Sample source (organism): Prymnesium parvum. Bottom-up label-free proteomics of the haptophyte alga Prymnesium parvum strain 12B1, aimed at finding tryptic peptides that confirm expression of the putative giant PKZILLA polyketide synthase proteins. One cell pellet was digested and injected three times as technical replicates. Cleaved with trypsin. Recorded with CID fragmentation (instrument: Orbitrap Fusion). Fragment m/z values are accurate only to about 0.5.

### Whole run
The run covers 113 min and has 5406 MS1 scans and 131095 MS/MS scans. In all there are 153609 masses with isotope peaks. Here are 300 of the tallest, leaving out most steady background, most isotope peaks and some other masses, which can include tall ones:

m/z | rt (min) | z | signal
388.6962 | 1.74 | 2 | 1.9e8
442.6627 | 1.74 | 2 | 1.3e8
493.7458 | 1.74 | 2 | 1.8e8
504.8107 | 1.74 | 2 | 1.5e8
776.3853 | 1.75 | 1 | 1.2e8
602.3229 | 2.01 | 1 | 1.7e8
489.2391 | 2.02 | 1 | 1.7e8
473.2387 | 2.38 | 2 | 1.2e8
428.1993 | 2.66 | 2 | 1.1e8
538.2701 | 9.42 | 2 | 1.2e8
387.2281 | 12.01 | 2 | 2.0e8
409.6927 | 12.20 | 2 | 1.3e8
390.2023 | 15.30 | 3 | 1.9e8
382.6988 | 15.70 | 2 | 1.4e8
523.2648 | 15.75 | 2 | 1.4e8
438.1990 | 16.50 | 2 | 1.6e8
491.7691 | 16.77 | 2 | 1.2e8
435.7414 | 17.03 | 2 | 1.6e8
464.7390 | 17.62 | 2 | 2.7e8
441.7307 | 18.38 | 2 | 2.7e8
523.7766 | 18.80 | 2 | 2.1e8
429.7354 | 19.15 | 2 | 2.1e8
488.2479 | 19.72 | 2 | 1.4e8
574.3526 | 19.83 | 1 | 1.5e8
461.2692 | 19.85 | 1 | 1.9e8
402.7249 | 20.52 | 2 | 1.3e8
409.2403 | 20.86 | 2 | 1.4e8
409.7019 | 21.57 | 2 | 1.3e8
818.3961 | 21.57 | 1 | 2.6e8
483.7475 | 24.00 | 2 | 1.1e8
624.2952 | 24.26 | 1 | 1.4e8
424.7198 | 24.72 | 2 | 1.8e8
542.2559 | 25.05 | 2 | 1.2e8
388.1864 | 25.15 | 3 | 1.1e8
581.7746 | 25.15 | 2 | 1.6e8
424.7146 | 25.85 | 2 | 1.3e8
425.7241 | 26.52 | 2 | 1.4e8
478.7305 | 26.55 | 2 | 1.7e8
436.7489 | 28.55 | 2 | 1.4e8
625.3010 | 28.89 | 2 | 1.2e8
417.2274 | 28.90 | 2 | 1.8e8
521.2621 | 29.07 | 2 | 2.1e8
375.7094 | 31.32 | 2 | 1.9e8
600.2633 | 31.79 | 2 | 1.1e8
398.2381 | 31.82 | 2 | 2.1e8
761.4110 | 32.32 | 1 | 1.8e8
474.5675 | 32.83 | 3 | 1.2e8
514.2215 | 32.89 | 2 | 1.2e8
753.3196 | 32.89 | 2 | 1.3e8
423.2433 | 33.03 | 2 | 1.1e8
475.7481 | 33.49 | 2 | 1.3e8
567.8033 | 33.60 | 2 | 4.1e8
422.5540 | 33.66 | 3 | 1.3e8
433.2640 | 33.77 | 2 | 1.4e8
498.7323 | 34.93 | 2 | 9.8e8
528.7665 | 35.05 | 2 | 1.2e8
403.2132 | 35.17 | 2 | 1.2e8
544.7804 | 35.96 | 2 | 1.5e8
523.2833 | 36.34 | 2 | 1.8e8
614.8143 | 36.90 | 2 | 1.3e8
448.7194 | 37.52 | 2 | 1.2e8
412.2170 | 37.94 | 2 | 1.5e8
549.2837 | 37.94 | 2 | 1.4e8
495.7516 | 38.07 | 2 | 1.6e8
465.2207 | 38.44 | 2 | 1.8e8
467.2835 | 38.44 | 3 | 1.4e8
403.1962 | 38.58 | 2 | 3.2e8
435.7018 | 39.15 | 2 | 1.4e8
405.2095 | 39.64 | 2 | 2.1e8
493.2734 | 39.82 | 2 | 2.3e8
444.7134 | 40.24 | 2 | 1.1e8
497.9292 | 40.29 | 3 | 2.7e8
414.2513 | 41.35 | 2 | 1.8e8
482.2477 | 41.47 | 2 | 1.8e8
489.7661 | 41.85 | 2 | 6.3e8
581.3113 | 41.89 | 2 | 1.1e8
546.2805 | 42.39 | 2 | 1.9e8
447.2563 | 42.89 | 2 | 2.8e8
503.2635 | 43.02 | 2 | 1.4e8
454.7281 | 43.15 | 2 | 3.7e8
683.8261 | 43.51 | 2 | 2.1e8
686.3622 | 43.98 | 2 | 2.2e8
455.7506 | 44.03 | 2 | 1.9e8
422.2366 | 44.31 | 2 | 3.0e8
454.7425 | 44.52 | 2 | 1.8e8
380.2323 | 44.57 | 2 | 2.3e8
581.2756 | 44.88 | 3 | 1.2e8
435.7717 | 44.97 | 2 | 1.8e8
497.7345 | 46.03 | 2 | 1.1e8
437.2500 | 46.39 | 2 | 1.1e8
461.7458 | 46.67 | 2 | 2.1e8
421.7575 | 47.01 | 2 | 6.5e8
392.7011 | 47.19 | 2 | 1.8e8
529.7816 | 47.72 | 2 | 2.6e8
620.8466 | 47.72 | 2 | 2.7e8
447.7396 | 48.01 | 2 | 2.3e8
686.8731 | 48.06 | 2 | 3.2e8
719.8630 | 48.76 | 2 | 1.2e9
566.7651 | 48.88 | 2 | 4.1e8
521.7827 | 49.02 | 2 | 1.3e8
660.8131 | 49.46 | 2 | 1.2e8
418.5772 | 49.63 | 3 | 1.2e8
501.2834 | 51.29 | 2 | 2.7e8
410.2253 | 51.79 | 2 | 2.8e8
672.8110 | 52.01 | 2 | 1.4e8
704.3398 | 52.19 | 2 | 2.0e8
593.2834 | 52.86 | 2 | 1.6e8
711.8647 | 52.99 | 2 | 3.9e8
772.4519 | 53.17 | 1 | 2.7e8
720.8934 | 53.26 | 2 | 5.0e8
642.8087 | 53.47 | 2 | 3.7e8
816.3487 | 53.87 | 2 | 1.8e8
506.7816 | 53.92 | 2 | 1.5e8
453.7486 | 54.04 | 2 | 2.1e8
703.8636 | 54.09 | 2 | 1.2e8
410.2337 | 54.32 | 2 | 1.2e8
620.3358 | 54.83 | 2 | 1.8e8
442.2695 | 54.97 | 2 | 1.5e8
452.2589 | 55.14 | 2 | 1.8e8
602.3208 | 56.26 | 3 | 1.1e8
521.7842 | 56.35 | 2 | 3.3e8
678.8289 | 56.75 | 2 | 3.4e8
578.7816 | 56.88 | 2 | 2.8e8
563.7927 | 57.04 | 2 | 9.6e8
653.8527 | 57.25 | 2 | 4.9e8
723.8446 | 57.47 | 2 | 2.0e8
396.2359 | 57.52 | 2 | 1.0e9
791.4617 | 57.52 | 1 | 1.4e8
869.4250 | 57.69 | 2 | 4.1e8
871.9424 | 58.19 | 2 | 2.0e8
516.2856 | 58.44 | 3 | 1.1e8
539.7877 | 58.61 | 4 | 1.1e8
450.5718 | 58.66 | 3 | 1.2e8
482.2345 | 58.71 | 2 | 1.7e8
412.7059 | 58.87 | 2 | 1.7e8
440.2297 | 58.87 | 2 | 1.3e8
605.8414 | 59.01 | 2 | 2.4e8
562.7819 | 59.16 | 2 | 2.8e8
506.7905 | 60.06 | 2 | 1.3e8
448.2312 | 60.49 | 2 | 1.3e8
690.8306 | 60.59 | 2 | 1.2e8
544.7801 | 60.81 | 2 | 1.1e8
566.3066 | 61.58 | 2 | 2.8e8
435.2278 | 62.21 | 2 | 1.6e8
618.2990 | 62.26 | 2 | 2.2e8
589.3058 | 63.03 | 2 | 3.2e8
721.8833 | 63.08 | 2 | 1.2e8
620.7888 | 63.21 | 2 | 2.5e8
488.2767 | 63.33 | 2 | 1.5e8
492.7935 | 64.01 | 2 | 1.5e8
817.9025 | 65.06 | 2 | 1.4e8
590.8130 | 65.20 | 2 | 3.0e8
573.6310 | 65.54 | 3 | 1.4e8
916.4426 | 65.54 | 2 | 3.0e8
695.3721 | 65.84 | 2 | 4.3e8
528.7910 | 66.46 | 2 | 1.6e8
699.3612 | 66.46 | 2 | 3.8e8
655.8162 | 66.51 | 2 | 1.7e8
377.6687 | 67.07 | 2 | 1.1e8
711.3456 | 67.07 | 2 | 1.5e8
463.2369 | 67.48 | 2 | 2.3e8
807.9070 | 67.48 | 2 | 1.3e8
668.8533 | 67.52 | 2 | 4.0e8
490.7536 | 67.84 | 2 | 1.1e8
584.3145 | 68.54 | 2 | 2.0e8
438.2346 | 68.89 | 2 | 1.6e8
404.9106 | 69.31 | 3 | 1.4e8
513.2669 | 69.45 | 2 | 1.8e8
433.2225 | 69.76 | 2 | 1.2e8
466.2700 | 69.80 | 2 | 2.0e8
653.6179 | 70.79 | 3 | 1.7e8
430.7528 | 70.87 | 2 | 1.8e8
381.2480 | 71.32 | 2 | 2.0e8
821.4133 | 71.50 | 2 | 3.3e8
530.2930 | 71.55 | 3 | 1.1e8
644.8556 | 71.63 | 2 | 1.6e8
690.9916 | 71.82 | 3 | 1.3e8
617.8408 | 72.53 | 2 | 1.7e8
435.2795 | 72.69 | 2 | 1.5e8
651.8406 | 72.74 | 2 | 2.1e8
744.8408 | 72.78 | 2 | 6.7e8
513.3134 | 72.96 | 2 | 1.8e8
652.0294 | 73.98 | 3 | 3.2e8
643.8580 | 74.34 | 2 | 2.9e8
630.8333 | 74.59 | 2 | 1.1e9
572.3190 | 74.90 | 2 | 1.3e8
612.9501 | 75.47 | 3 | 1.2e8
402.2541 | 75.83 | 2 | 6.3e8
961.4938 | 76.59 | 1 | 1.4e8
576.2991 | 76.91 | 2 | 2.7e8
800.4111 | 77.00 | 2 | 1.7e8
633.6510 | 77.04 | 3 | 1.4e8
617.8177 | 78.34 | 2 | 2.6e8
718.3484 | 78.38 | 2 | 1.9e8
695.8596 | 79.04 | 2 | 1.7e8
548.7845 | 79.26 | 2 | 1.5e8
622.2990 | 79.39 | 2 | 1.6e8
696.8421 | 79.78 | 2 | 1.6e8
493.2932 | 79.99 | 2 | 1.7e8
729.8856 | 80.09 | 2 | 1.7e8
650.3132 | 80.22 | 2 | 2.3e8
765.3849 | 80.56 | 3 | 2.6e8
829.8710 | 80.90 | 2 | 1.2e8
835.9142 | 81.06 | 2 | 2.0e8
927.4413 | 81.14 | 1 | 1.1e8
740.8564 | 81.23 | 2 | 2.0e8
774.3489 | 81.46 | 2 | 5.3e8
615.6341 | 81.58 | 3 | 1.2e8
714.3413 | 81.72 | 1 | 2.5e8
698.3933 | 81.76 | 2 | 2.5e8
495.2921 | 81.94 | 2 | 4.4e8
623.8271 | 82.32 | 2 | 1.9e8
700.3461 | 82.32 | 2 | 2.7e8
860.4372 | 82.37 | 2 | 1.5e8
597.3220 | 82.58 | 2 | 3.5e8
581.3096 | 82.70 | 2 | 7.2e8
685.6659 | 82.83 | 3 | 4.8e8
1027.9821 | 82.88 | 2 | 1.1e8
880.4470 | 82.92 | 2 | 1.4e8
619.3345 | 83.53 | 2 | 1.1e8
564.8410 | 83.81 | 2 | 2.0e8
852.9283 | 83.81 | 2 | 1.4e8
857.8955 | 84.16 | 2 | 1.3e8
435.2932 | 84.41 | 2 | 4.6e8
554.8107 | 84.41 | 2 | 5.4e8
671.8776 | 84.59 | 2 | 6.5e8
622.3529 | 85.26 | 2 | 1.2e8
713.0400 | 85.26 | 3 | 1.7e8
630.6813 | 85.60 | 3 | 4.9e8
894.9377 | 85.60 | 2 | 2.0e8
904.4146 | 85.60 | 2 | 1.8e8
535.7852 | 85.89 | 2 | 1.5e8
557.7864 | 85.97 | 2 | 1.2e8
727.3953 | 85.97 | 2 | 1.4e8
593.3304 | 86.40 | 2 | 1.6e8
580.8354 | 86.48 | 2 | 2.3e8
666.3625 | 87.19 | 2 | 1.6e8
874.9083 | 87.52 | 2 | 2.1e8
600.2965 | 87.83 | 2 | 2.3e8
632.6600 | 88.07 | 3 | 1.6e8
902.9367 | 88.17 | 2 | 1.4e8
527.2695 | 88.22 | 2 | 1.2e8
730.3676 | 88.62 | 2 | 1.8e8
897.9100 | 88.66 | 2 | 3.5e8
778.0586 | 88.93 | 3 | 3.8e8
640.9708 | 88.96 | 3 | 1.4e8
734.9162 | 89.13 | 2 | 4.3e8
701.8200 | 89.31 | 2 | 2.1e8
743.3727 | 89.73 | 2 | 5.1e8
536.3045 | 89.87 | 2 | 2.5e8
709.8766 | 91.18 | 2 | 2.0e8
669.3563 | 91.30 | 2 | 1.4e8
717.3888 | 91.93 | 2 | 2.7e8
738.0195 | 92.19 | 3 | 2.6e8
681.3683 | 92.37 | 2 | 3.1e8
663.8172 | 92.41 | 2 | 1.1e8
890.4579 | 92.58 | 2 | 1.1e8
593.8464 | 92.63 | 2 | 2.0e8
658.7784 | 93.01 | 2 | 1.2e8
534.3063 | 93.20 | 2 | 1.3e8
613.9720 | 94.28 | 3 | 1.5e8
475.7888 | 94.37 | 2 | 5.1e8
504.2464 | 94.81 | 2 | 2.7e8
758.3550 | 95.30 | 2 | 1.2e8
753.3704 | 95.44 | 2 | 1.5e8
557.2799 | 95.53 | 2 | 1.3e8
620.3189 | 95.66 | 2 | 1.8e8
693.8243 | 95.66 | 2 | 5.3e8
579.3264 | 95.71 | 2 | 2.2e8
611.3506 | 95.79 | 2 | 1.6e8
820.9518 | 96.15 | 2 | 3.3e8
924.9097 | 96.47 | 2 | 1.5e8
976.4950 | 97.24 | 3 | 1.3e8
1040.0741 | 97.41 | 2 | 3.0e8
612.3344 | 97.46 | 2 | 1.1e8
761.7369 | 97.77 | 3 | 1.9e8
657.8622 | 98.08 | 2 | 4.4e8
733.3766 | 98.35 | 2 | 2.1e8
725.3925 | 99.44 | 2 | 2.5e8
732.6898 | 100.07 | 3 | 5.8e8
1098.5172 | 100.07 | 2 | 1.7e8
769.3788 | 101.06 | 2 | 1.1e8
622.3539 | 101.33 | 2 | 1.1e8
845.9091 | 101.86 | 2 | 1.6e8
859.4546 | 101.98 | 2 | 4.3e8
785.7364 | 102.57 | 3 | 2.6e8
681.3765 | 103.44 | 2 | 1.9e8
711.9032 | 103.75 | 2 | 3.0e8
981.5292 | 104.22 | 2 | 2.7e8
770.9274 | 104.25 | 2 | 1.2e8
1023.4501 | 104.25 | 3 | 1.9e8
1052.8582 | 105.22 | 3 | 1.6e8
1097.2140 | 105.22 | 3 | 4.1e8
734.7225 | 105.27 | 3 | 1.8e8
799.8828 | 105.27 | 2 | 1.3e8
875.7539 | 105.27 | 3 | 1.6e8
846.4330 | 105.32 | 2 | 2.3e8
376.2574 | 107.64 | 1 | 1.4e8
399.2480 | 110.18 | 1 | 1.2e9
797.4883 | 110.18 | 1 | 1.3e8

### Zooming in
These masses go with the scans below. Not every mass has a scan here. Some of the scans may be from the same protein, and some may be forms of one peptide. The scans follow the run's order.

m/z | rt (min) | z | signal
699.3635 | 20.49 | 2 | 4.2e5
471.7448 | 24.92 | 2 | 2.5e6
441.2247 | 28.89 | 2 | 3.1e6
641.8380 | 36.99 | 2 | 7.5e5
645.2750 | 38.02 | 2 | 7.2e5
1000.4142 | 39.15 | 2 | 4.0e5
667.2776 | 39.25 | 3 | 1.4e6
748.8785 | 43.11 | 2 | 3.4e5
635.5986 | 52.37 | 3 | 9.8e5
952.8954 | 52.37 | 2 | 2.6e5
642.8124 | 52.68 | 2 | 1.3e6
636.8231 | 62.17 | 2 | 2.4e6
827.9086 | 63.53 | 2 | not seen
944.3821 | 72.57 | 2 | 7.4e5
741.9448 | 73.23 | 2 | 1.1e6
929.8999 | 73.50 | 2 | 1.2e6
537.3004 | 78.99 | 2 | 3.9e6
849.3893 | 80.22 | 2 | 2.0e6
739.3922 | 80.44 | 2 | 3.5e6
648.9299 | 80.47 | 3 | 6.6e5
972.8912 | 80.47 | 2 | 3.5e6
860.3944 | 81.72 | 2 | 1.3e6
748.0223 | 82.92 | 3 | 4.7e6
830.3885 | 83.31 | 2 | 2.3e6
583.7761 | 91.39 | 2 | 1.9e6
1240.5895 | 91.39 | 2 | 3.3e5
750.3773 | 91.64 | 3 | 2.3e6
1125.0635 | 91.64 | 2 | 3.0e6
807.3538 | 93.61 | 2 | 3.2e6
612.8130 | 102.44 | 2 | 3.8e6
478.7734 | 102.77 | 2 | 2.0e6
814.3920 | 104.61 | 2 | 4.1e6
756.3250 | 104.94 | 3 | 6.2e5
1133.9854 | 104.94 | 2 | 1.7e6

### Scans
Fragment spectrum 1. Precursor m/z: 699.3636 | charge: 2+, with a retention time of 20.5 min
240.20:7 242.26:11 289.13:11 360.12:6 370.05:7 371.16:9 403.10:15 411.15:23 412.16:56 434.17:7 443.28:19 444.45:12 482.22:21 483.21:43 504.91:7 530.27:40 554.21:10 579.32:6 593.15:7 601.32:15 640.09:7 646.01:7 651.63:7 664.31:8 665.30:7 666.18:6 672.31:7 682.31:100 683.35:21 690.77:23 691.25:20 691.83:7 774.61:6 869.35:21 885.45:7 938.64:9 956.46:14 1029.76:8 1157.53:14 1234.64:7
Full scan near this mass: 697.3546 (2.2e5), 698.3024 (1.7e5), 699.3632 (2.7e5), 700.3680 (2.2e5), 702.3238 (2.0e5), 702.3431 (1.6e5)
ID: unassigned

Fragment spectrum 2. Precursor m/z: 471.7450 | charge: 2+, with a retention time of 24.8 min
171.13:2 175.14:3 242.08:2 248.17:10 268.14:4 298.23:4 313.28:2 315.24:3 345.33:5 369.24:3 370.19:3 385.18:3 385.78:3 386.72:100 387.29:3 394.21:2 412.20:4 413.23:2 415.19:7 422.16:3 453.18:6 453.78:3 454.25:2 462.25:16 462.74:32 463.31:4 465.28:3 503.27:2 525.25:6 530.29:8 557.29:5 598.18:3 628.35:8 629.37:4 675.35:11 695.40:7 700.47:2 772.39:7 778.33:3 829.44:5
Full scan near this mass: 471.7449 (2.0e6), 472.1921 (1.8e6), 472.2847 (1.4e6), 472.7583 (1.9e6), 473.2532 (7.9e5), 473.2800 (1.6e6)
ID: LGPPGTGDTK (prob. 0.98)
Fragment annotation: y8++ = 386.72; prec-H2O++ = 462.74; y7 = 675.35; y2 = 248.17; b8 = 695.40; y8 = 772.39; y9++ = 415.19; y9 = 829.44; b3 = 268.14; b5 = 422.16; b9-H2O = 778.33; b2 = 171.13; y5-H2O = 503.27; a5 = 394.21

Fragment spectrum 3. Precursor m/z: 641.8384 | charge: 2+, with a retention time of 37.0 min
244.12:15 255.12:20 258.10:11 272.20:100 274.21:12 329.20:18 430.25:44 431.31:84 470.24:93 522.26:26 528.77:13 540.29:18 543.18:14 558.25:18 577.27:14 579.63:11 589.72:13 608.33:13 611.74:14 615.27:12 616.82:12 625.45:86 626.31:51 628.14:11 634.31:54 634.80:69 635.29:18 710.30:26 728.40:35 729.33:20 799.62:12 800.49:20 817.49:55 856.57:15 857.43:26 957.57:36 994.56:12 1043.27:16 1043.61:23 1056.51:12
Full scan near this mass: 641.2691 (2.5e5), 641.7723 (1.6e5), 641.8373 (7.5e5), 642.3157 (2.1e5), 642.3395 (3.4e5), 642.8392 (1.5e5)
ID: no reliable match

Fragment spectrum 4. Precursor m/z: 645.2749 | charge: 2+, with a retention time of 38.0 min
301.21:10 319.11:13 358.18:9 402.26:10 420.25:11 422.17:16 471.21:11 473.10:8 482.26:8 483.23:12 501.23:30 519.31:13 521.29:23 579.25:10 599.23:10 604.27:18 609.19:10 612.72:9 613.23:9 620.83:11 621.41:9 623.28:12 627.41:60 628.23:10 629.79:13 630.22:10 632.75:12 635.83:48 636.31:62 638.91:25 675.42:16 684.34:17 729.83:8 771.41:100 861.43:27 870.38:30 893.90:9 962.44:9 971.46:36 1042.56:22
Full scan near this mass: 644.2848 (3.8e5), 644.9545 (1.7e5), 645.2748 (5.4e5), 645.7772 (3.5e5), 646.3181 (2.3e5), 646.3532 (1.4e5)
ID: C[+57.0215]SATVSYVC[+57.0215]DK (prob. 0.99)
Fragment annotation: y6 = 771.41; prec-H2O++ = 636.31; y8 = 971.46; b5-H2O = 501.23; y7 = 870.38; y4 = 521.29; y9 = 1042.56; y5 = 684.34; y3 = 422.17; b5 = 519.31; b3 = 319.11; b4 = 420.25; b3-H2O = 301.21; b4-H2O = 402.26

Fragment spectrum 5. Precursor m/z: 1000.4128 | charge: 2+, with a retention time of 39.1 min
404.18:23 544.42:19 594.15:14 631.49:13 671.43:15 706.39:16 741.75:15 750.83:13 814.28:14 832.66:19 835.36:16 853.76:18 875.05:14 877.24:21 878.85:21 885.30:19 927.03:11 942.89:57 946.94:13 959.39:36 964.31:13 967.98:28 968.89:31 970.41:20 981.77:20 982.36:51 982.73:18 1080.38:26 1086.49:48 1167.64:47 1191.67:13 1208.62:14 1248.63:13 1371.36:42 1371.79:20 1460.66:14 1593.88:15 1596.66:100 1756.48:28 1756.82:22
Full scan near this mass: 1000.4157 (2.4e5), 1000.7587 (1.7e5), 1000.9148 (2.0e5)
ID: DKC[+57.0215]PQYQSC[+57.0215]SDC[+57.0215]LNPK (prob. 0.99)
Fragment annotation: y13 = 1596.66; y15++ = 942.89; b9 = 1167.64; y11 = 1371.36; b14 or y14 = 1756.48; y9 = 1080.38; b3 = 404.18; y14++ or b14++ = 878.85; y10 = 1208.62; y5 = 631.49

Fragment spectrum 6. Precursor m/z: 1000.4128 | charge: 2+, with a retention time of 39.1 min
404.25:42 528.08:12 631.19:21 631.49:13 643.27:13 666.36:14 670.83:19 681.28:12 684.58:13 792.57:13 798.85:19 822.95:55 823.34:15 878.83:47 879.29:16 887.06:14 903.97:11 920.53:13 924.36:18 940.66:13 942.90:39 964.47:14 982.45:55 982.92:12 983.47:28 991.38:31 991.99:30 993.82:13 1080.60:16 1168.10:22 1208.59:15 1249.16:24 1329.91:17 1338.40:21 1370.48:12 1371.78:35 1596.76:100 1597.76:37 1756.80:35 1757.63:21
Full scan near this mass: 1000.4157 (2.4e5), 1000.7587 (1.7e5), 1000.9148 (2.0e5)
The same precursor as scan 5 and at about the same time. The peaks in common include scan 5's b3, y5, y9, y10, y11, y13 and y15++.
ID: DKC[+57.0215]PQYQSC[+57.0215]SDC[+57.0215]LNPK (prob. 0.99)
Fragment annotation: y13 = 1596.76; y14++ or b14++ = 878.83; b3 = 404.25; y15++ = 942.90; y13 iso1 = 1597.76; y14 = 1756.80; y11 = 1371.78; prec-H2O++ = 991.38; y14 iso1 = 1757.63; y13++ = 798.85; y9 = 1080.60; y10 = 1208.59; y5 = 631.49; b7 = 920.53; b6 = 792.57

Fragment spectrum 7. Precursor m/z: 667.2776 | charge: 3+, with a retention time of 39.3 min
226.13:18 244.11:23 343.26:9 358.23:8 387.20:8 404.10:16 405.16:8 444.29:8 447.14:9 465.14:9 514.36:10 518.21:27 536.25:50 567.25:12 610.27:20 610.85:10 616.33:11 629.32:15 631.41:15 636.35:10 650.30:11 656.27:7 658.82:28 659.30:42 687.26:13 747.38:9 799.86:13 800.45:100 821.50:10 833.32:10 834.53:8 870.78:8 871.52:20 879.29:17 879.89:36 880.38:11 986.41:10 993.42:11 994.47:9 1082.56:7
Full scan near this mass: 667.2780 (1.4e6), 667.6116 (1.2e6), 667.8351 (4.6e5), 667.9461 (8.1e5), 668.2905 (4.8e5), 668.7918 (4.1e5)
ID: DKC[+57.0215]PQYQSC[+57.0215]SDC[+57.0215]LNPK (prob. 0.99)
Fragment annotation: y2 or b2 = 244.11; b2-H2O or y2-H2O = 226.13; b14++ or y14++ = 879.29; b3 = 404.10; b5 = 629.32; y5 = 631.41; y8 = 993.42; y7 = 833.32; y3 = 358.23; b3-NH3 = 387.20

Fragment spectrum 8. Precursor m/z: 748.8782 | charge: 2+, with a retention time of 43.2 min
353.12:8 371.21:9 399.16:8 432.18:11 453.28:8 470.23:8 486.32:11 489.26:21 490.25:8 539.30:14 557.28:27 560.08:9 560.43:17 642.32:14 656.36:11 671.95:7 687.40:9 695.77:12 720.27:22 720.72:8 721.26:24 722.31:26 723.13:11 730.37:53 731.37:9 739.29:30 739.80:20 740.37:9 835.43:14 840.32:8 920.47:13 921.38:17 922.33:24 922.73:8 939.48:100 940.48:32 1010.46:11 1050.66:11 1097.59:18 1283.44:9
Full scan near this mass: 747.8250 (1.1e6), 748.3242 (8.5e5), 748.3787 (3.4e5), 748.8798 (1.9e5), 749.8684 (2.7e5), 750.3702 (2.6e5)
ID: IVGESAPGEVC[+57.0215]HIK picked at isotope +1 (prob. 0.90)
Fragment annotation: y8 = 939.48; y8 iso1 = 940.48; prec-H2O++ = 739.29; y4 or b6 = 557.28; y10 = 1097.59; b10-H2O or y8-H2O = 921.38; y12++ = 642.32; b6-H2O or y4-H2O = 539.30; y5 = 656.36; y9 = 1010.46; b5 = 486.32; a4 = 371.21; b9 = 840.32; b4 = 399.16; y8++ = 470.23

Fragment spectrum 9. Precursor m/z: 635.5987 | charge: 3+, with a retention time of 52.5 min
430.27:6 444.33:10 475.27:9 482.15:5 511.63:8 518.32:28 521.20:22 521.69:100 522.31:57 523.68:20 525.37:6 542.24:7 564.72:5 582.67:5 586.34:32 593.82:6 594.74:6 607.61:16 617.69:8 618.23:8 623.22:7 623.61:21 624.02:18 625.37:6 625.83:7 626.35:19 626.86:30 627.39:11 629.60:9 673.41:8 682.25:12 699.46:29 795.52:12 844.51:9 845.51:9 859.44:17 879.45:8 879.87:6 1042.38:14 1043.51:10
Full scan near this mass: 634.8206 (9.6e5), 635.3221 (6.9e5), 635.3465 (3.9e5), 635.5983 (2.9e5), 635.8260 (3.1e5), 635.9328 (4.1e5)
ID: C[+57.0215]TVHADC[+57.0215]DSC[+57.0215]INDPLK (prob. 0.90)
Fragment annotation: y9-H2O++ = 522.31; y5 = 586.34; y6 = 699.46; b9++ = 523.68; y7 = 859.44; prec-H2O+++ = 629.60; b7 = 844.51; b15++ = 879.87; y7++ = 430.27; b10-H2O++ = 594.74

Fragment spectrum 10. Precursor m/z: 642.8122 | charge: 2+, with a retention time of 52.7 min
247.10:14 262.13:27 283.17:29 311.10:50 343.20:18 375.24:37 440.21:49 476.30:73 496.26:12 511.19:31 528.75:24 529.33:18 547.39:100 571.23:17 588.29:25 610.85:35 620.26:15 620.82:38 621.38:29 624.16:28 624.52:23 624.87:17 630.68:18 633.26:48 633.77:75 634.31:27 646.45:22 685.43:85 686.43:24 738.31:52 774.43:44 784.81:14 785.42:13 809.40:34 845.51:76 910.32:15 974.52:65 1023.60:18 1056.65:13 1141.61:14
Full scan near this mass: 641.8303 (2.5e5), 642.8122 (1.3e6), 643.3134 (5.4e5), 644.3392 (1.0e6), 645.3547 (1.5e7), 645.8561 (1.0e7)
ID: M[+15.9949]YEAQVATLSR (prob. 0.99)
Fragment annotation: y5 = 547.39; y8 = 845.51; prec-H2O++ = 633.77; y4 = 476.30; y9 = 974.52; b6 = 738.31; b2 = 311.10; b3 = 440.21; y7 = 774.43; y3 = 375.24; b7 = 809.40; b4 = 511.19; a2 = 283.17; y2 = 262.13; y6 = 646.45; y5-H2O = 529.33; b9 = 1023.60; b8 = 910.32

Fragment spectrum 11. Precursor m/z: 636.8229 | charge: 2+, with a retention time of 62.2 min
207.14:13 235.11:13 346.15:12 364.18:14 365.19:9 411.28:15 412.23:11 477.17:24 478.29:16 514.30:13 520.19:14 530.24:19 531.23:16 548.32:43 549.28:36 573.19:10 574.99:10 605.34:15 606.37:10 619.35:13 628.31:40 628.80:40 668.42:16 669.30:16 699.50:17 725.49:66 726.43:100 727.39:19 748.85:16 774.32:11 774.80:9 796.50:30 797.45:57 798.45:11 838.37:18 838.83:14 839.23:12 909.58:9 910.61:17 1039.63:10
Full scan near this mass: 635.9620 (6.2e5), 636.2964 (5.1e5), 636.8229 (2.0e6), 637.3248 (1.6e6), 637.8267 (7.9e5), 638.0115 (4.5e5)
ID: FSELAGGTVTYK (prob. 0.99)
Fragment annotation: y7 = 725.49; b5 = 548.32; prec-H2O++ = 628.31; prec-NH3++ = 628.80; y8 = 796.50; b4 = 477.17; b5-H2O = 530.24; y6 = 668.42; y3 = 411.28; b6 = 605.34; b3 = 364.18; a2 = 207.14; b2 = 235.11; b3-H2O = 346.15; y9 = 909.58

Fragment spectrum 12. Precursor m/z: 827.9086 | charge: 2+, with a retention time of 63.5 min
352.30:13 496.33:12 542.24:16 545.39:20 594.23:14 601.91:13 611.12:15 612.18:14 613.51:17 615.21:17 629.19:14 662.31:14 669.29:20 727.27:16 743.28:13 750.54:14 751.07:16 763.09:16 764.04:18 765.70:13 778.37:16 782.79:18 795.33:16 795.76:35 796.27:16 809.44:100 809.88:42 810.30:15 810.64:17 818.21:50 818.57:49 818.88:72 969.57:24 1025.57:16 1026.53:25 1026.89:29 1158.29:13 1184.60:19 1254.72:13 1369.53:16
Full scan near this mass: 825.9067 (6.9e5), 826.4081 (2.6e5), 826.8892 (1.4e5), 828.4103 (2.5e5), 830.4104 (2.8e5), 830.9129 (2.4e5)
ID: NSGPSWGPASTAAPQVK (prob. 0.90)
Fragment annotation: prec-H2O++ = 818.88; y11 = 1026.53; y10 = 969.57; b7-NH3 = 669.29; b13 = 1184.60; y6 = 613.51; b11-NH3 = 1025.57; y5 = 542.24; b6-H2O = 611.12; b6 = 629.19

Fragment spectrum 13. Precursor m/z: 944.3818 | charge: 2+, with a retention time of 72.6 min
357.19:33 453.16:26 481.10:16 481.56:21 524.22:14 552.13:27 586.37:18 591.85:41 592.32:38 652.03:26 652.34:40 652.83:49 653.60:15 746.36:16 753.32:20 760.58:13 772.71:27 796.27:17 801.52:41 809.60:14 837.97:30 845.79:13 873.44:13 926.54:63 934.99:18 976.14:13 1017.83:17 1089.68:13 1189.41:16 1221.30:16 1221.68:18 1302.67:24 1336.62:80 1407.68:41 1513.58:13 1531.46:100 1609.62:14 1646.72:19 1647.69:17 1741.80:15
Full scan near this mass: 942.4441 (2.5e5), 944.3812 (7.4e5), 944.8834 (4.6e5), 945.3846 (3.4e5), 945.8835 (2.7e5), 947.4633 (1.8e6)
ID: C[+39.9949]TVHADC[+57.0215]DSC[+57.0215]INDPLK (prob. 0.70)
Fragment annotation: b13 = 1531.46; y11 = 1336.62; y12 = 1407.68; y3 = 357.19; b5 = 552.13; b11++ = 652.03; a4 = 453.16; b11 = 1302.67; y10 = 1221.68; y5 = 586.37; b4 = 481.10; b10 = 1189.41; b15 = 1741.80; a5 = 524.22; b13-H2O = 1513.58

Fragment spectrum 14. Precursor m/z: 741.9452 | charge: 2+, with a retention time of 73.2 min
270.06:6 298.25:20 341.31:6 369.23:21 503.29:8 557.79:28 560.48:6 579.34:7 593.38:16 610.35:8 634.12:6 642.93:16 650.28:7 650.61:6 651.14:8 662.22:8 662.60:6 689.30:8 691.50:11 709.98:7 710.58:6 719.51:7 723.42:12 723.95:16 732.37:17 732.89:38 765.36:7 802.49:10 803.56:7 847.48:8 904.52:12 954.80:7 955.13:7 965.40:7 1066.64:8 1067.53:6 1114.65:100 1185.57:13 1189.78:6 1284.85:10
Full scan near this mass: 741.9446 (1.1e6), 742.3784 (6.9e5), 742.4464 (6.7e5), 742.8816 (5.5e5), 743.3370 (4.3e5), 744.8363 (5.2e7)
ID: VVVAPIGSTVGGTVVK (prob. 0.99)
Fragment annotation: y12 = 1114.65; prec-H2O++ = 732.89; y12++ = 557.79; b4 = 369.23; b3 = 298.25; y14++ = 642.93; y13++ = 593.38; y13 = 1185.57; y10 = 904.52; b8 = 723.42; y14 = 1284.85; y5 = 503.29; y9 = 847.48; b6 = 579.34; y6 = 560.48; a4 = 341.31; a3 = 270.06

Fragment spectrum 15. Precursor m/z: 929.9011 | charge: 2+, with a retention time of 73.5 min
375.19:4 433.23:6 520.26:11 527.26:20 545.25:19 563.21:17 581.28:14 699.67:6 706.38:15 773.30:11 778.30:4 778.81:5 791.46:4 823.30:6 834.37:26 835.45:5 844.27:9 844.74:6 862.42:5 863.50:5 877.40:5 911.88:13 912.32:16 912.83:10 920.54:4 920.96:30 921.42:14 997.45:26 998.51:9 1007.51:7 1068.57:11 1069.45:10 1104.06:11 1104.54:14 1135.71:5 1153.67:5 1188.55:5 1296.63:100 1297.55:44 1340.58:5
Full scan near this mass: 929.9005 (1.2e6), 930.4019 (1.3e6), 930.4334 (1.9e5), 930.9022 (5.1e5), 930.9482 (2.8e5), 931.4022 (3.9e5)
ID: DSTTGTPMAYQWSNGSR (prob. 0.99)
Fragment annotation: y11 = 1296.63; y11 iso1 = 1297.55; prec-H2O++ = 920.96; y8 = 997.45; y7 = 834.37; b6-H2O = 545.25; b6 = 563.21; y6 = 706.38; y5 = 520.26; y9 = 1068.57; b8-H2O = 773.30; y8 iso1 = 998.51; b9-H2O = 844.27; b10-H2O = 1007.51; y4 = 433.23; y7 iso1 = 835.45; b11 = 1153.67; y16-H2O++ = 863.50; y14++ = 778.81; b9 = 862.42; b8 = 791.46

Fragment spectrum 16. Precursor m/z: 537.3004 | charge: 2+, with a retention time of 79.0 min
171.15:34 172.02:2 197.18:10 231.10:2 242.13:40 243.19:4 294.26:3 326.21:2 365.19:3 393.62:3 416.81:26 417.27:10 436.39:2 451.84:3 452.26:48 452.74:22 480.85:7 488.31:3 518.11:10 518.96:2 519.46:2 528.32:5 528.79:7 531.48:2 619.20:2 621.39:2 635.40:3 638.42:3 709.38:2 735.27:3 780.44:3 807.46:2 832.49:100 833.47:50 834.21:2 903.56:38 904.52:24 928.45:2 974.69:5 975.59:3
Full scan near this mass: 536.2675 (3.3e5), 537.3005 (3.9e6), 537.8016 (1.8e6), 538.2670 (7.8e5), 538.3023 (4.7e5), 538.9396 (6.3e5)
ID: VAAPDALAAFK (prob. 0.99)
Fragment annotation: y8 = 832.49; y8 iso1 = 833.47; y9++ = 452.26; b3 = 242.13; y9 = 903.56; b2 = 171.15; y8++ = 416.81; y9 iso1 = 904.52; y10 = 974.69; prec-H2O++ = 528.32; b7 = 638.42; b9 = 780.44; y2 = 294.26; y10 iso1 = 975.59; y3 = 365.19; b7-NH3 = 621.39; b8 = 709.38

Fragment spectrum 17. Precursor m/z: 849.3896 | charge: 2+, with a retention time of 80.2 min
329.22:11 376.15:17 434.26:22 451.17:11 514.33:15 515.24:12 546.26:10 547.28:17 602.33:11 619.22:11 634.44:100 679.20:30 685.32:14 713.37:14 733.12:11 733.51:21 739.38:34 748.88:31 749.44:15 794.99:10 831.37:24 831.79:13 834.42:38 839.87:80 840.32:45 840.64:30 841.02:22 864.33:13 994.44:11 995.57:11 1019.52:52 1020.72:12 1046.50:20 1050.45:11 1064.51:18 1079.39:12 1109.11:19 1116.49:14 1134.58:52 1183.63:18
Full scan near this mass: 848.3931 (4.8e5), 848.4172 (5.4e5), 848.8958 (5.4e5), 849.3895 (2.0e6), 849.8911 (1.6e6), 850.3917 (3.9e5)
ID: YGDDLDGQTVSLC[+57.0215]VR (prob. 0.99)
Fragment annotation: y5 = 634.44; y9 = 1019.52; y10 = 1134.58; prec-H2O++ = 840.32; y7 = 834.42; y13++ = 739.38; b6 = 679.20; y3 = 434.26; y6 = 733.51; b10-H2O = 1046.50; b10 = 1064.51; y4 = 547.28; b8 = 864.33; y9 iso1 = 1020.72; b4 = 451.17; b5-H2O = 546.26

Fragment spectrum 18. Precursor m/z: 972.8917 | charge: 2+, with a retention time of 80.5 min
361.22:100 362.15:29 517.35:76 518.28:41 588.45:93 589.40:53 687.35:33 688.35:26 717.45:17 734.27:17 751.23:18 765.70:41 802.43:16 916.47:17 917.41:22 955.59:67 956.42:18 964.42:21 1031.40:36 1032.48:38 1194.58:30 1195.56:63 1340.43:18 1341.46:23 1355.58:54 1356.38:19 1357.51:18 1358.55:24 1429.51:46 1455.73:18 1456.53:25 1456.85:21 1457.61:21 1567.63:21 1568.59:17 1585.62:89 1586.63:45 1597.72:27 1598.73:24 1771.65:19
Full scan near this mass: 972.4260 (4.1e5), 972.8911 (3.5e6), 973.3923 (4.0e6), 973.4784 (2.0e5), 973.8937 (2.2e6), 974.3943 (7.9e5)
ID: AC[+57.0215]EETC[+57.0215]YDNDVAGVWR (prob. 0.99)
Fragment annotation: y2 or b3 = 361.22; y5 = 588.45; y4 = 517.35; y9 = 1031.40; y6 = 687.35; y10 = 1194.58; b14-NH3 or y13-NH3 = 1567.63; b11-NH3 = 1340.43; b6 = 751.23; y12 = 1455.73; b6-NH3 = 734.27; y8 = 916.47; y7 = 802.43

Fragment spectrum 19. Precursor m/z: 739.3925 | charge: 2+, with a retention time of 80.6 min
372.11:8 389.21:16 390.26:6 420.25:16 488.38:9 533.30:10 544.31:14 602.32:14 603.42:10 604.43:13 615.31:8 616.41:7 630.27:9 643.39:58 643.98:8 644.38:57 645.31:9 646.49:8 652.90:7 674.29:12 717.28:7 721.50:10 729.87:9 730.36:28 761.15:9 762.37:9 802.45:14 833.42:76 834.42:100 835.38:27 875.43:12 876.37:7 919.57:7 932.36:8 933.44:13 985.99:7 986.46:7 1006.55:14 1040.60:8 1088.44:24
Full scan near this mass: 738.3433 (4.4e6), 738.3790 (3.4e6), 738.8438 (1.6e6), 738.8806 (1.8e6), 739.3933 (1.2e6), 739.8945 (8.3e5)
ID: SISALSDGTLITGSR (prob. 0.90)
Fragment annotation: y4 = 420.25; y10 = 1006.55; b7 = 674.29; y5 = 533.30; b11-H2O = 1040.60; y9 = 919.57

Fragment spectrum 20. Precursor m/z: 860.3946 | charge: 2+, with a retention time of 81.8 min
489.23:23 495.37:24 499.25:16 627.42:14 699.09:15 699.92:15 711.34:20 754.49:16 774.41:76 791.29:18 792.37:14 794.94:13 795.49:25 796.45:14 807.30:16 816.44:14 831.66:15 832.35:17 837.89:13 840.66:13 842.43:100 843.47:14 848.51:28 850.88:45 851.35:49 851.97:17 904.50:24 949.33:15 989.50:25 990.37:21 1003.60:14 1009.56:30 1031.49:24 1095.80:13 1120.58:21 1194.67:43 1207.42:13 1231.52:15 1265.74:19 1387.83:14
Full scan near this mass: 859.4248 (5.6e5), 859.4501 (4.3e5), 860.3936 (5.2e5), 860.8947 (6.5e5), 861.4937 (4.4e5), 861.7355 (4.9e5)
ID: GDPANAGQFC[+57.0215]NVGVWK (prob. 0.90)
Fragment annotation: y14++ = 774.41; prec-H2O++ = 851.35; y10 = 1194.67; y8 = 1009.56; y4 = 489.23; y9-NH3 = 1120.58; b8 = 711.34; y11 = 1265.74; b12 = 1231.52

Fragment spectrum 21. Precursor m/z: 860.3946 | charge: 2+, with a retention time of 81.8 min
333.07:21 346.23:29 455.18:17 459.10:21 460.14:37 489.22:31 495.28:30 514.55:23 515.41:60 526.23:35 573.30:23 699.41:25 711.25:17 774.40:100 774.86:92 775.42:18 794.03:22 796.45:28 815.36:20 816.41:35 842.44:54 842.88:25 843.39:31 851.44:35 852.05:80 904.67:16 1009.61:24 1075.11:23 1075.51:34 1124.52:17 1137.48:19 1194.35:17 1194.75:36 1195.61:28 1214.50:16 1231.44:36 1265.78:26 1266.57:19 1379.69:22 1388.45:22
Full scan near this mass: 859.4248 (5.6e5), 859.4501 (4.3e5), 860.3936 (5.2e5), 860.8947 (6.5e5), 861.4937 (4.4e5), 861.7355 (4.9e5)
The same precursor as scan 20 and at about the same time. Shared peaks include scan 20's b8, b12, y4, y8, y10, y11 and y14++.
ID: GDPANAGQFC[+57.0215]NVGVWK (prob. 0.99)
Fragment annotation: y14++ = 774.40; b12 = 1231.44; y10 = 1194.75; b6 = 526.23; prec-H2O++ = 851.44; y4 = 489.22; y10 iso1 = 1195.61; y11 = 1265.78; y8 = 1009.61; y12 = 1379.69; y2 = 333.07; y9 = 1137.48; b8 = 711.25; b5 = 455.18; b12-NH3 = 1214.50

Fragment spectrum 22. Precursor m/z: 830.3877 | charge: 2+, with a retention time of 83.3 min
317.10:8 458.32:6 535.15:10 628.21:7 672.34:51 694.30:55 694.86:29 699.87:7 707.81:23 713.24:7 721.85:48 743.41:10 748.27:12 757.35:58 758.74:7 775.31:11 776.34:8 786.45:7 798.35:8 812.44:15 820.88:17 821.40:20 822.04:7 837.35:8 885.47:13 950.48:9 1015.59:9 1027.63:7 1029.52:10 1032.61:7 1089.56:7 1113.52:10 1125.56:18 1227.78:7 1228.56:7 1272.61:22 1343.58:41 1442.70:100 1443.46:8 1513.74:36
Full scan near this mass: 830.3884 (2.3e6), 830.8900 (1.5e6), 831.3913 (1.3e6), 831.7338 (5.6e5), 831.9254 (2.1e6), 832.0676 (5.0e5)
ID: FM[+15.9949]YLGM[+15.9949]PLADGDVAK (prob. 0.95)
Fragment annotation: b13 = 1442.70; b6-H2O or y14++ = 757.35; b12 = 1343.58; b14 = 1513.74; prec-H2O++ = 821.40; y9 = 885.47; b6 = 775.31; y3 = 317.10; b11 = 1228.56; y10 = 1032.61; y11 = 1089.56; b5 = 628.21; b3 = 458.32

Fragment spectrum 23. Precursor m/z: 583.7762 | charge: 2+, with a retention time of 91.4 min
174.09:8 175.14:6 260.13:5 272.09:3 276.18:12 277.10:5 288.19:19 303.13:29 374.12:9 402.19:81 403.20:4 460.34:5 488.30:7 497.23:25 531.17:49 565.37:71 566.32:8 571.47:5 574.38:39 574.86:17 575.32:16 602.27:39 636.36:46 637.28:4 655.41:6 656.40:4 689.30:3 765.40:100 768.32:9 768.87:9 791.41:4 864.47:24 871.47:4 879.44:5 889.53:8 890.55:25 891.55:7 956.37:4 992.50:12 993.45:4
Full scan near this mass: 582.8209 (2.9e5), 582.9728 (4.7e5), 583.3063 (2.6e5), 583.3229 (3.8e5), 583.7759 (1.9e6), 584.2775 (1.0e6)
ID: [+42.0106]-MEVEAYNLR (prob. 0.99)
Fragment annotation: y6 = 765.40; b3 or y3 = 402.19; y4 = 565.37; b4 = 531.17; y5 = 636.36; prec-H2O++ = 574.38; b5 = 602.27; b2 = 303.13; y8++ = 497.23; y7 = 864.47; y2 = 288.19; b8 = 992.50; a3 = 374.12; y4 iso1 = 566.32; b1 = 174.09; y8-H2O++ = 488.30; y1 = 175.14; b7 = 879.44; y5 iso1 = 637.28

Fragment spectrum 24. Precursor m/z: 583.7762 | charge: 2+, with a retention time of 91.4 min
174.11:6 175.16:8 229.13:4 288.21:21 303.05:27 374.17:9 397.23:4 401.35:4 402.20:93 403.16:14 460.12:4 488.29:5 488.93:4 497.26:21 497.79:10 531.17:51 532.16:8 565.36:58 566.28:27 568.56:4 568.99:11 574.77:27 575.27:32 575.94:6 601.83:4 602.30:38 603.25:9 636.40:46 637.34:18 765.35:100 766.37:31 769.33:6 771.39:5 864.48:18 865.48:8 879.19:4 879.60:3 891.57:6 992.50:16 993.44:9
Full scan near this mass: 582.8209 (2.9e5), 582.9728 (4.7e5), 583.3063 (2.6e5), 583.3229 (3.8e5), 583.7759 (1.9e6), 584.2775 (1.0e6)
Same precursor as scan 23 and at about the same time. Shared peaks include scan 23's b5, b8, y1, y2, y4, y5, y7 and y8++.
ID: [+42.0106]-MEVEAYNLR (prob. 0.99)
Fragment annotation: y6 or b6 = 765.35; b3 or y3 = 402.20; y4 = 565.36; b4 = 531.17; y5 = 636.40; b5 = 602.30; prec-H2O++ = 575.27; b2 = 303.05; y4 iso1 = 566.28; y2 = 288.21; y8++ = 497.26; y7 = 864.48; y5 iso1 = 637.34; b8 = 992.50; a3 = 374.17; b5 iso1 = 603.25; y7 iso1 = 865.48; b4 iso1 = 532.16; y1 = 175.16; b1 = 174.11; y8-H2O++ = 488.29

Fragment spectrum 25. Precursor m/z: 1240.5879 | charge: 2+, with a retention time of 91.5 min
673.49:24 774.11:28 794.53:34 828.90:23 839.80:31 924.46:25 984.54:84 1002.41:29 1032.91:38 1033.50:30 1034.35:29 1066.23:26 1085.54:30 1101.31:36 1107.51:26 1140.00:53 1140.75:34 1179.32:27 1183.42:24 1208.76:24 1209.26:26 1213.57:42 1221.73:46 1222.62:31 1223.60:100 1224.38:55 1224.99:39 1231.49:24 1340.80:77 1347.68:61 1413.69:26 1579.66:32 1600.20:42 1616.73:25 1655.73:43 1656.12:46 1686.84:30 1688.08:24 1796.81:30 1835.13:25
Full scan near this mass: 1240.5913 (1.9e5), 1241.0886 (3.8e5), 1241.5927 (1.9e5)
ID: GVC[+57.0215]SNYLC[+57.0215]DATPGTPITLTGPTGK (prob. 0.90)
Fragment annotation: b11-H2O = 1223.60; y10 = 984.54; y14 = 1340.80; b7 = 794.53; y11 = 1085.54; y17 = 1686.84; y7 = 673.49; prec-H2O++ = 1231.49

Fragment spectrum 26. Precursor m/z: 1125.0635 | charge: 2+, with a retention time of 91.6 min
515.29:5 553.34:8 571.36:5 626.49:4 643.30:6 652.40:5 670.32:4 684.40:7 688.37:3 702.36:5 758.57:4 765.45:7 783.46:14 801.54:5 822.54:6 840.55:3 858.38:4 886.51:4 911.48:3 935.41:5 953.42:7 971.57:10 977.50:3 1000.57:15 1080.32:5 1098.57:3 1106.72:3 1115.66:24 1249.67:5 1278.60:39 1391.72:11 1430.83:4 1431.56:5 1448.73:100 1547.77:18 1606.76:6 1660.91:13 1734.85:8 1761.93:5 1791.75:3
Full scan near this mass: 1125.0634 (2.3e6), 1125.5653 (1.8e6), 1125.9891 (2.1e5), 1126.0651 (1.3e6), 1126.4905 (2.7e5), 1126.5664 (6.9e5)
ID: LSTGETLVGLYDNQDQGPITK (prob. 0.99)
Fragment annotation: y13 = 1448.73; y11 = 1278.60; y10 = 1115.66; y14 = 1547.77; y9 = 1000.57; b8-H2O = 783.46; y15 = 1660.91; y12 = 1391.72; b10 = 971.57; b16 = 1734.85; b10-H2O = 953.42; y14-H2O++ = 765.45; b7-H2O = 684.40; y6 = 643.30; b15 = 1606.76; b7 = 702.36; b12 = 1249.67; b8 = 801.54; b6-H2O = 571.36; y16 = 1761.93; y5 = 515.29; y13-H2O = 1430.83; b9 = 858.38; y7 = 758.57; y8 = 886.51; y6-NH3 = 626.49; y10-NH3 = 1098.57; a11 = 1106.72; b17 = 1791.75; b9-H2O = 840.55

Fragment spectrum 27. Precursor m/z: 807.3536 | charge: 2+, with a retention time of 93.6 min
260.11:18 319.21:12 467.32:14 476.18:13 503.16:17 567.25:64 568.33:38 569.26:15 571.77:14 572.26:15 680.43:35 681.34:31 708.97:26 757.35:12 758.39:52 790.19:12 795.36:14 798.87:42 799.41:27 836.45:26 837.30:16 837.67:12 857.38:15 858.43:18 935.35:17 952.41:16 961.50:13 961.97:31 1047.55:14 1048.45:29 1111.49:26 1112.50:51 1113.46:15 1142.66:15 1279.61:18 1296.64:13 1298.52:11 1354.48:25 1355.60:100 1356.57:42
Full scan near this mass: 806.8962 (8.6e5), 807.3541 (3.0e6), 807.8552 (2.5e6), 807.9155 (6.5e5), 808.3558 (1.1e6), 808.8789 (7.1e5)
ID: VC[+57.0215]GWC[+57.0215]DGVITFGDK (prob. 0.99)
Fragment annotation: y5 = 567.25; y6 = 680.43; y8 = 836.45; y10 = 1111.49; y12 = 1354.48; y11-H2O = 1279.61; b2 = 260.11; b4 = 503.16; y8 iso1 = 837.30; y9-H2O++ = 467.32; b9 = 1047.55; y9++ = 476.18; y3 = 319.21

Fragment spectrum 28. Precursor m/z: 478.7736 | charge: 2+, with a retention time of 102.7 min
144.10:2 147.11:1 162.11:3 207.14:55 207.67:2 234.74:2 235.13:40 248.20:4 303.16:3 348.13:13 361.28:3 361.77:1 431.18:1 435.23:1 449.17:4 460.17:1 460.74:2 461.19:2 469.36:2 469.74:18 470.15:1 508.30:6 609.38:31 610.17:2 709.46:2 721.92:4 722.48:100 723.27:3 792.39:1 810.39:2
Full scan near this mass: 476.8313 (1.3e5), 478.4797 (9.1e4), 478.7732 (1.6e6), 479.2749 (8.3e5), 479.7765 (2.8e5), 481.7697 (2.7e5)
ID: SFLTFLTK (prob. 0.99)
Fragment annotation: y6 = 722.48; a2 = 207.14; b2 = 235.13; y5 = 609.38; prec-H2O++ = 469.74; b3 = 348.13; y4 = 508.30; b4 = 449.17; y2 = 248.20; y3 = 361.28; b6 = 709.46; b7 = 810.39; y1 = 147.11

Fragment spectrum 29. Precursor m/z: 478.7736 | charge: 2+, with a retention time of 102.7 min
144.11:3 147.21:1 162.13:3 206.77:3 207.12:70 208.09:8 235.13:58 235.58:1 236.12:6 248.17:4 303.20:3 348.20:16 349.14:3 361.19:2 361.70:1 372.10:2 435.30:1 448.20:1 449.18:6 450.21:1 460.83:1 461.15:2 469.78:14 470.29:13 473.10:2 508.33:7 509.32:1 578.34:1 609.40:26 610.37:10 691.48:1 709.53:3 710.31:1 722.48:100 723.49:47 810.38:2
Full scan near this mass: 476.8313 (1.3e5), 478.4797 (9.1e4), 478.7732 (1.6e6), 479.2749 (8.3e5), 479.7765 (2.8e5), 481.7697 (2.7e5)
The same precursor as scan 28 and at about the same time. Shared peaks include scan 28's b3, b4, b6, b7, y2, y4, y5 and y6.
ID: SFLTFLTK (prob. 0.99)
Fragment annotation: y6 = 722.48; a2 = 207.12; b2 = 235.13; y6 iso1 = 723.49; y5 = 609.40; b3 = 348.20; prec-H2O++ = 469.78; y5 iso1 = 610.37; y4 = 508.33; b4 = 449.18; y2 = 248.17; b6 = 709.53; b7 = 810.38; y4 iso1 = 509.32; b5-H2O = 578.34; b4 iso1 = 450.21

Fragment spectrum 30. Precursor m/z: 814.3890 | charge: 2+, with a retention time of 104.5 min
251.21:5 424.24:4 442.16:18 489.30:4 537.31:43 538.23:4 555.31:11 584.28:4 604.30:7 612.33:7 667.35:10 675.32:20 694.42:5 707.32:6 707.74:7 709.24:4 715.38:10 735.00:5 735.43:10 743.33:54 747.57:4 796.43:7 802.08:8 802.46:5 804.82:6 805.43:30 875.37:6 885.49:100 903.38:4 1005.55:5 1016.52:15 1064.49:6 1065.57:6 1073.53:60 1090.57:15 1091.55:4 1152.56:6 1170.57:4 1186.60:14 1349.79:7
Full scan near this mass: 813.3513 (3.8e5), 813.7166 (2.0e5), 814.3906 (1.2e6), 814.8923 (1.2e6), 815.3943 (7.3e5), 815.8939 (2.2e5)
ID: FMYLGMPLADGDVAK (prob. 0.99)
Fragment annotation: y9 = 885.49; y11 = 1073.53; b6 = 743.33; y11++ or b4-H2O = 537.31; prec-H2O++ = 805.43; y7 = 675.32; b3 = 442.16; y10 = 1016.52; y12 = 1186.60; b4 = 555.31; a6 = 715.38; b5 = 612.33; y13 = 1349.79; y6 = 604.30; a2 = 251.21; y5 = 489.30; b3-H2O = 424.24; a5 = 584.28

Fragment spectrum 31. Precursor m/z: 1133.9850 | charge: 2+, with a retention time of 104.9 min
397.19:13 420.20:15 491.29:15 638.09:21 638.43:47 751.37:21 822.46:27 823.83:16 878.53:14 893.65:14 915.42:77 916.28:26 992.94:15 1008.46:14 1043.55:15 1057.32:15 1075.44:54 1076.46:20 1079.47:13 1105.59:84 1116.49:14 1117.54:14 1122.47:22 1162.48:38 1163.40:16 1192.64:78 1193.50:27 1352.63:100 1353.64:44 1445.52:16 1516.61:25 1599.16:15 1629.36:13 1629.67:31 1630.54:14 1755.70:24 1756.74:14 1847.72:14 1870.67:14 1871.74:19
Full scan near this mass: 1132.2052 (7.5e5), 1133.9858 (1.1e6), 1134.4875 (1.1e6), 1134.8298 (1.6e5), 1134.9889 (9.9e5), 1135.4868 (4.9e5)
ID: DPALDC[+57.0215]GWC[+57.0215]SPDAAIFADGTK (prob. 0.99)
Fragment annotation: y13 = 1352.63; y11 = 1105.59; y12 = 1192.64; b8 = 915.42; b9 = 1075.44; y6 = 638.43; y13 iso1 = 1353.64; b10 = 1162.48; b15 = 1629.67; y8 = 822.46; y12 iso1 = 1193.50; b8 iso1 = 916.28; b14 = 1516.61; y16 = 1755.70; y7 = 751.37; b9 iso1 = 1076.46; y17 iso1 = 1871.74; b10 iso1 = 1163.40; b13 = 1445.52; y4 = 420.20; y5 = 491.29; b9-H2O = 1057.32; y16 iso1 = 1756.74; y9 = 893.65; b17 = 1847.72; y10 = 1008.46; y17 = 1870.67; y16++ = 878.53; b15 iso1 = 1630.54; b4 = 397.19

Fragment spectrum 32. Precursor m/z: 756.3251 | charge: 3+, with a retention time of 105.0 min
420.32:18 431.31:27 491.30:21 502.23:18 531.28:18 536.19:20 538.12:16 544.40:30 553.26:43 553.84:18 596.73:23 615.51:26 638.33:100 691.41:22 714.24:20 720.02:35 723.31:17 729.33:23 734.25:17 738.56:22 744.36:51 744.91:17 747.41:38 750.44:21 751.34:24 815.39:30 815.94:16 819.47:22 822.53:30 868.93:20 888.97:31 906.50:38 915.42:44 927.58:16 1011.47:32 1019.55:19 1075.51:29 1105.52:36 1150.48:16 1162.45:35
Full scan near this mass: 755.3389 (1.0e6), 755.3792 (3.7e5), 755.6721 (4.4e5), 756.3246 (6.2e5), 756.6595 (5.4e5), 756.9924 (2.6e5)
The same neutral mass as scan 31, at another charge and at about the same time. Shared peaks include scan 31's b9, b10, y4, y5, y6, y7, y8 and y11.
ID: DPALDC[+57.0215]GWC[+57.0215]SPDAAIFADGTK (prob. 0.90)
Fragment annotation: y6 = 638.33; b8 = 915.42; y11++ = 553.26; y11 = 1105.52; b10 = 1162.45; b16++ = 888.97; b15++ = 815.39; y11-H2O++ = 544.40; y8 = 822.53; b9 = 1075.51; y7 = 751.34; y12++ = 596.73; b7 = 729.33; y5 = 491.30; y4 = 420.32; b13++ = 723.31

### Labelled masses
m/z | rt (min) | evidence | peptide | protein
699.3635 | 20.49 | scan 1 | no label | -
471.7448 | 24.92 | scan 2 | LGPPGTGDTK | Uncharacterized protein (A0AB34JAR8)
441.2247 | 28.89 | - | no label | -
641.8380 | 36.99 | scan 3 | no label | -
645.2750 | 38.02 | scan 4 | C[+57.0215]SATVSYVC[+57.0215]DK | Uncharacterized protein (A0AB34JAR8)
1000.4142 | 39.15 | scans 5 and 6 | DKC[+57.0215]PQYQSC[+57.0215]SDC[+57.0215]LNPK | Uncharacterized protein (A0AB34JAR8)
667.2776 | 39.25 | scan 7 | DKC[+57.0215]PQYQSC[+57.0215]SDC[+57.0215]LNPK | Uncharacterized protein (A0AB34JAR8)
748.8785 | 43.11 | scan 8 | IVGESAPGEVC[+57.0215]HIK picked at isotope +1 | ferredoxin--NADP(+) reductase (A0AB34JU15)
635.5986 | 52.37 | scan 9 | C[+57.0215]TVHADC[+57.0215]DSC[+57.0215]INDPLK | Uncharacterized protein (A0AB34JAR8)
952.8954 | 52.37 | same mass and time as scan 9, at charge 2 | C[+57.0215]TVHADC[+57.0215]DSC[+57.0215]INDPLK | Uncharacterized protein (A0AB34JAR8)
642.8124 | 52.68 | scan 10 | M[+15.9949]YEAQVATLSR | Uncharacterized protein (A0AB34JAR8)
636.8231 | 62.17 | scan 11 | FSELAGGTVTYK | Uncharacterized protein (A0AB34JAR8)
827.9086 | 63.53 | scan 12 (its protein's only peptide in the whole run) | NSGPSWGPASTAAPQVK | Uncharacterized protein (A0AB34JWP9) (rests on one peptide)
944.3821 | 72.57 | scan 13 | C[+39.9949]TVHADC[+57.0215]DSC[+57.0215]INDPLK (uncertain) | Uncharacterized protein (A0AB34JAR8), if the peptide is right
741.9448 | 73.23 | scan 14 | VVVAPIGSTVGGTVVK | Uncharacterized protein (A0AB34JQK8)
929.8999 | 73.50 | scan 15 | DSTTGTPMAYQWSNGSR | Phospholipase A-2-activating protein (A0AB34IVK0)
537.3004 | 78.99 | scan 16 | VAAPDALAAFK | Phospholipase A-2-activating protein (A0AB34IVK0)
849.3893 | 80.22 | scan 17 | YGDDLDGQTVSLC[+57.0215]VR | ferredoxin--NADP(+) reductase (A0AB34JU15)
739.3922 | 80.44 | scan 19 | SISALSDGTLITGSR | Phospholipase A-2-activating protein (A0AB34IVK0)
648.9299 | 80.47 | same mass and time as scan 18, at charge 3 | AC[+57.0215]EETC[+57.0215]YDNDVAGVWR | Uncharacterized protein (A0AB34JAR8)
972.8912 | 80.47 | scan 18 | AC[+57.0215]EETC[+57.0215]YDNDVAGVWR | Uncharacterized protein (A0AB34JAR8)
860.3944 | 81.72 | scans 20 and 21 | GDPANAGQFC[+57.0215]NVGVWK | Steroid 5-alpha reductase C-terminal domain-containing protein (A0AB34JU00)
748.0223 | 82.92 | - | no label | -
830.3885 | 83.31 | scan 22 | FM[+15.9949]YLGM[+15.9949]PLADGDVAK | Uncharacterized protein (A0AB34JAR8)
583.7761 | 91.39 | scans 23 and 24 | [+42.0106]-MEVEAYNLR | Phospholipase A-2-activating protein (A0AB34IVK0)
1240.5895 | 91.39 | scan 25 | GVC[+57.0215]SNYLC[+57.0215]DATPGTPITLTGPTGK | ferredoxin--NADP(+) reductase (A0AB34JU15)
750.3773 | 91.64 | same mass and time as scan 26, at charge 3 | LSTGETLVGLYDNQDQGPITK | Uncharacterized protein (A0AB34JAR8)
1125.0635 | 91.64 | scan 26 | LSTGETLVGLYDNQDQGPITK | Uncharacterized protein (A0AB34JAR8)
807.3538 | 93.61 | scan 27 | VC[+57.0215]GWC[+57.0215]DGVITFGDK | Uncharacterized protein (A0AB34JAR8)
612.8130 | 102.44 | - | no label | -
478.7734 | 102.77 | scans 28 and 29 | SFLTFLTK | Steroid 5-alpha reductase C-terminal domain-containing protein (A0AB34JU00)
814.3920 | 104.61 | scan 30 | FMYLGMPLADGDVAK | Uncharacterized protein (A0AB34JAR8)
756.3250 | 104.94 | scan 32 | DPALDC[+57.0215]GWC[+57.0215]SPDAAIFADGTK | Uncharacterized protein (A0AB34JAR8)
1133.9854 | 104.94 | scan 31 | DPALDC[+57.0215]GWC[+57.0215]SPDAAIFADGTK | Uncharacterized protein (A0AB34JAR8)

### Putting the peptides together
- Scans 2, 4, 5, 6, 7, 9, 10, 11, 18, 22, 26, 27, 30, 31 and 32: 11 peptides of Uncharacterized protein (AB1Y20_002485, A0AB34JAR8). These scans cover residues 18-54, 92-101, 190-200, 323-352, 511-521, 543-558, 575-586 and 618-653 of its 686 residues. Scan 13 may belong here too.
- Scans 8, 17 and 25: 3 peptides of ferredoxin--NADP(+) reductase (AB1Y20_020054, A0AB34JU15). These scans cover residues 159-172, 214-228 and 246-269 of its 431 residues.
- Scans 15, 16, 19, 23 and 24: 4 peptides of Phospholipase A-2-activating protein (AB1Y20_008053, A0AB34IVK0). These scans cover residues 1-9, 21-35, 298-308 and 353-369 of its 814 residues.
- Scans 20, 21, 28 and 29: 2 peptides of Steroid 5-alpha reductase C-terminal domain-containing protein (AB1Y20_020550, A0AB34JU00). These scans cover residues 208-223 and 318-325 of its 325 residues.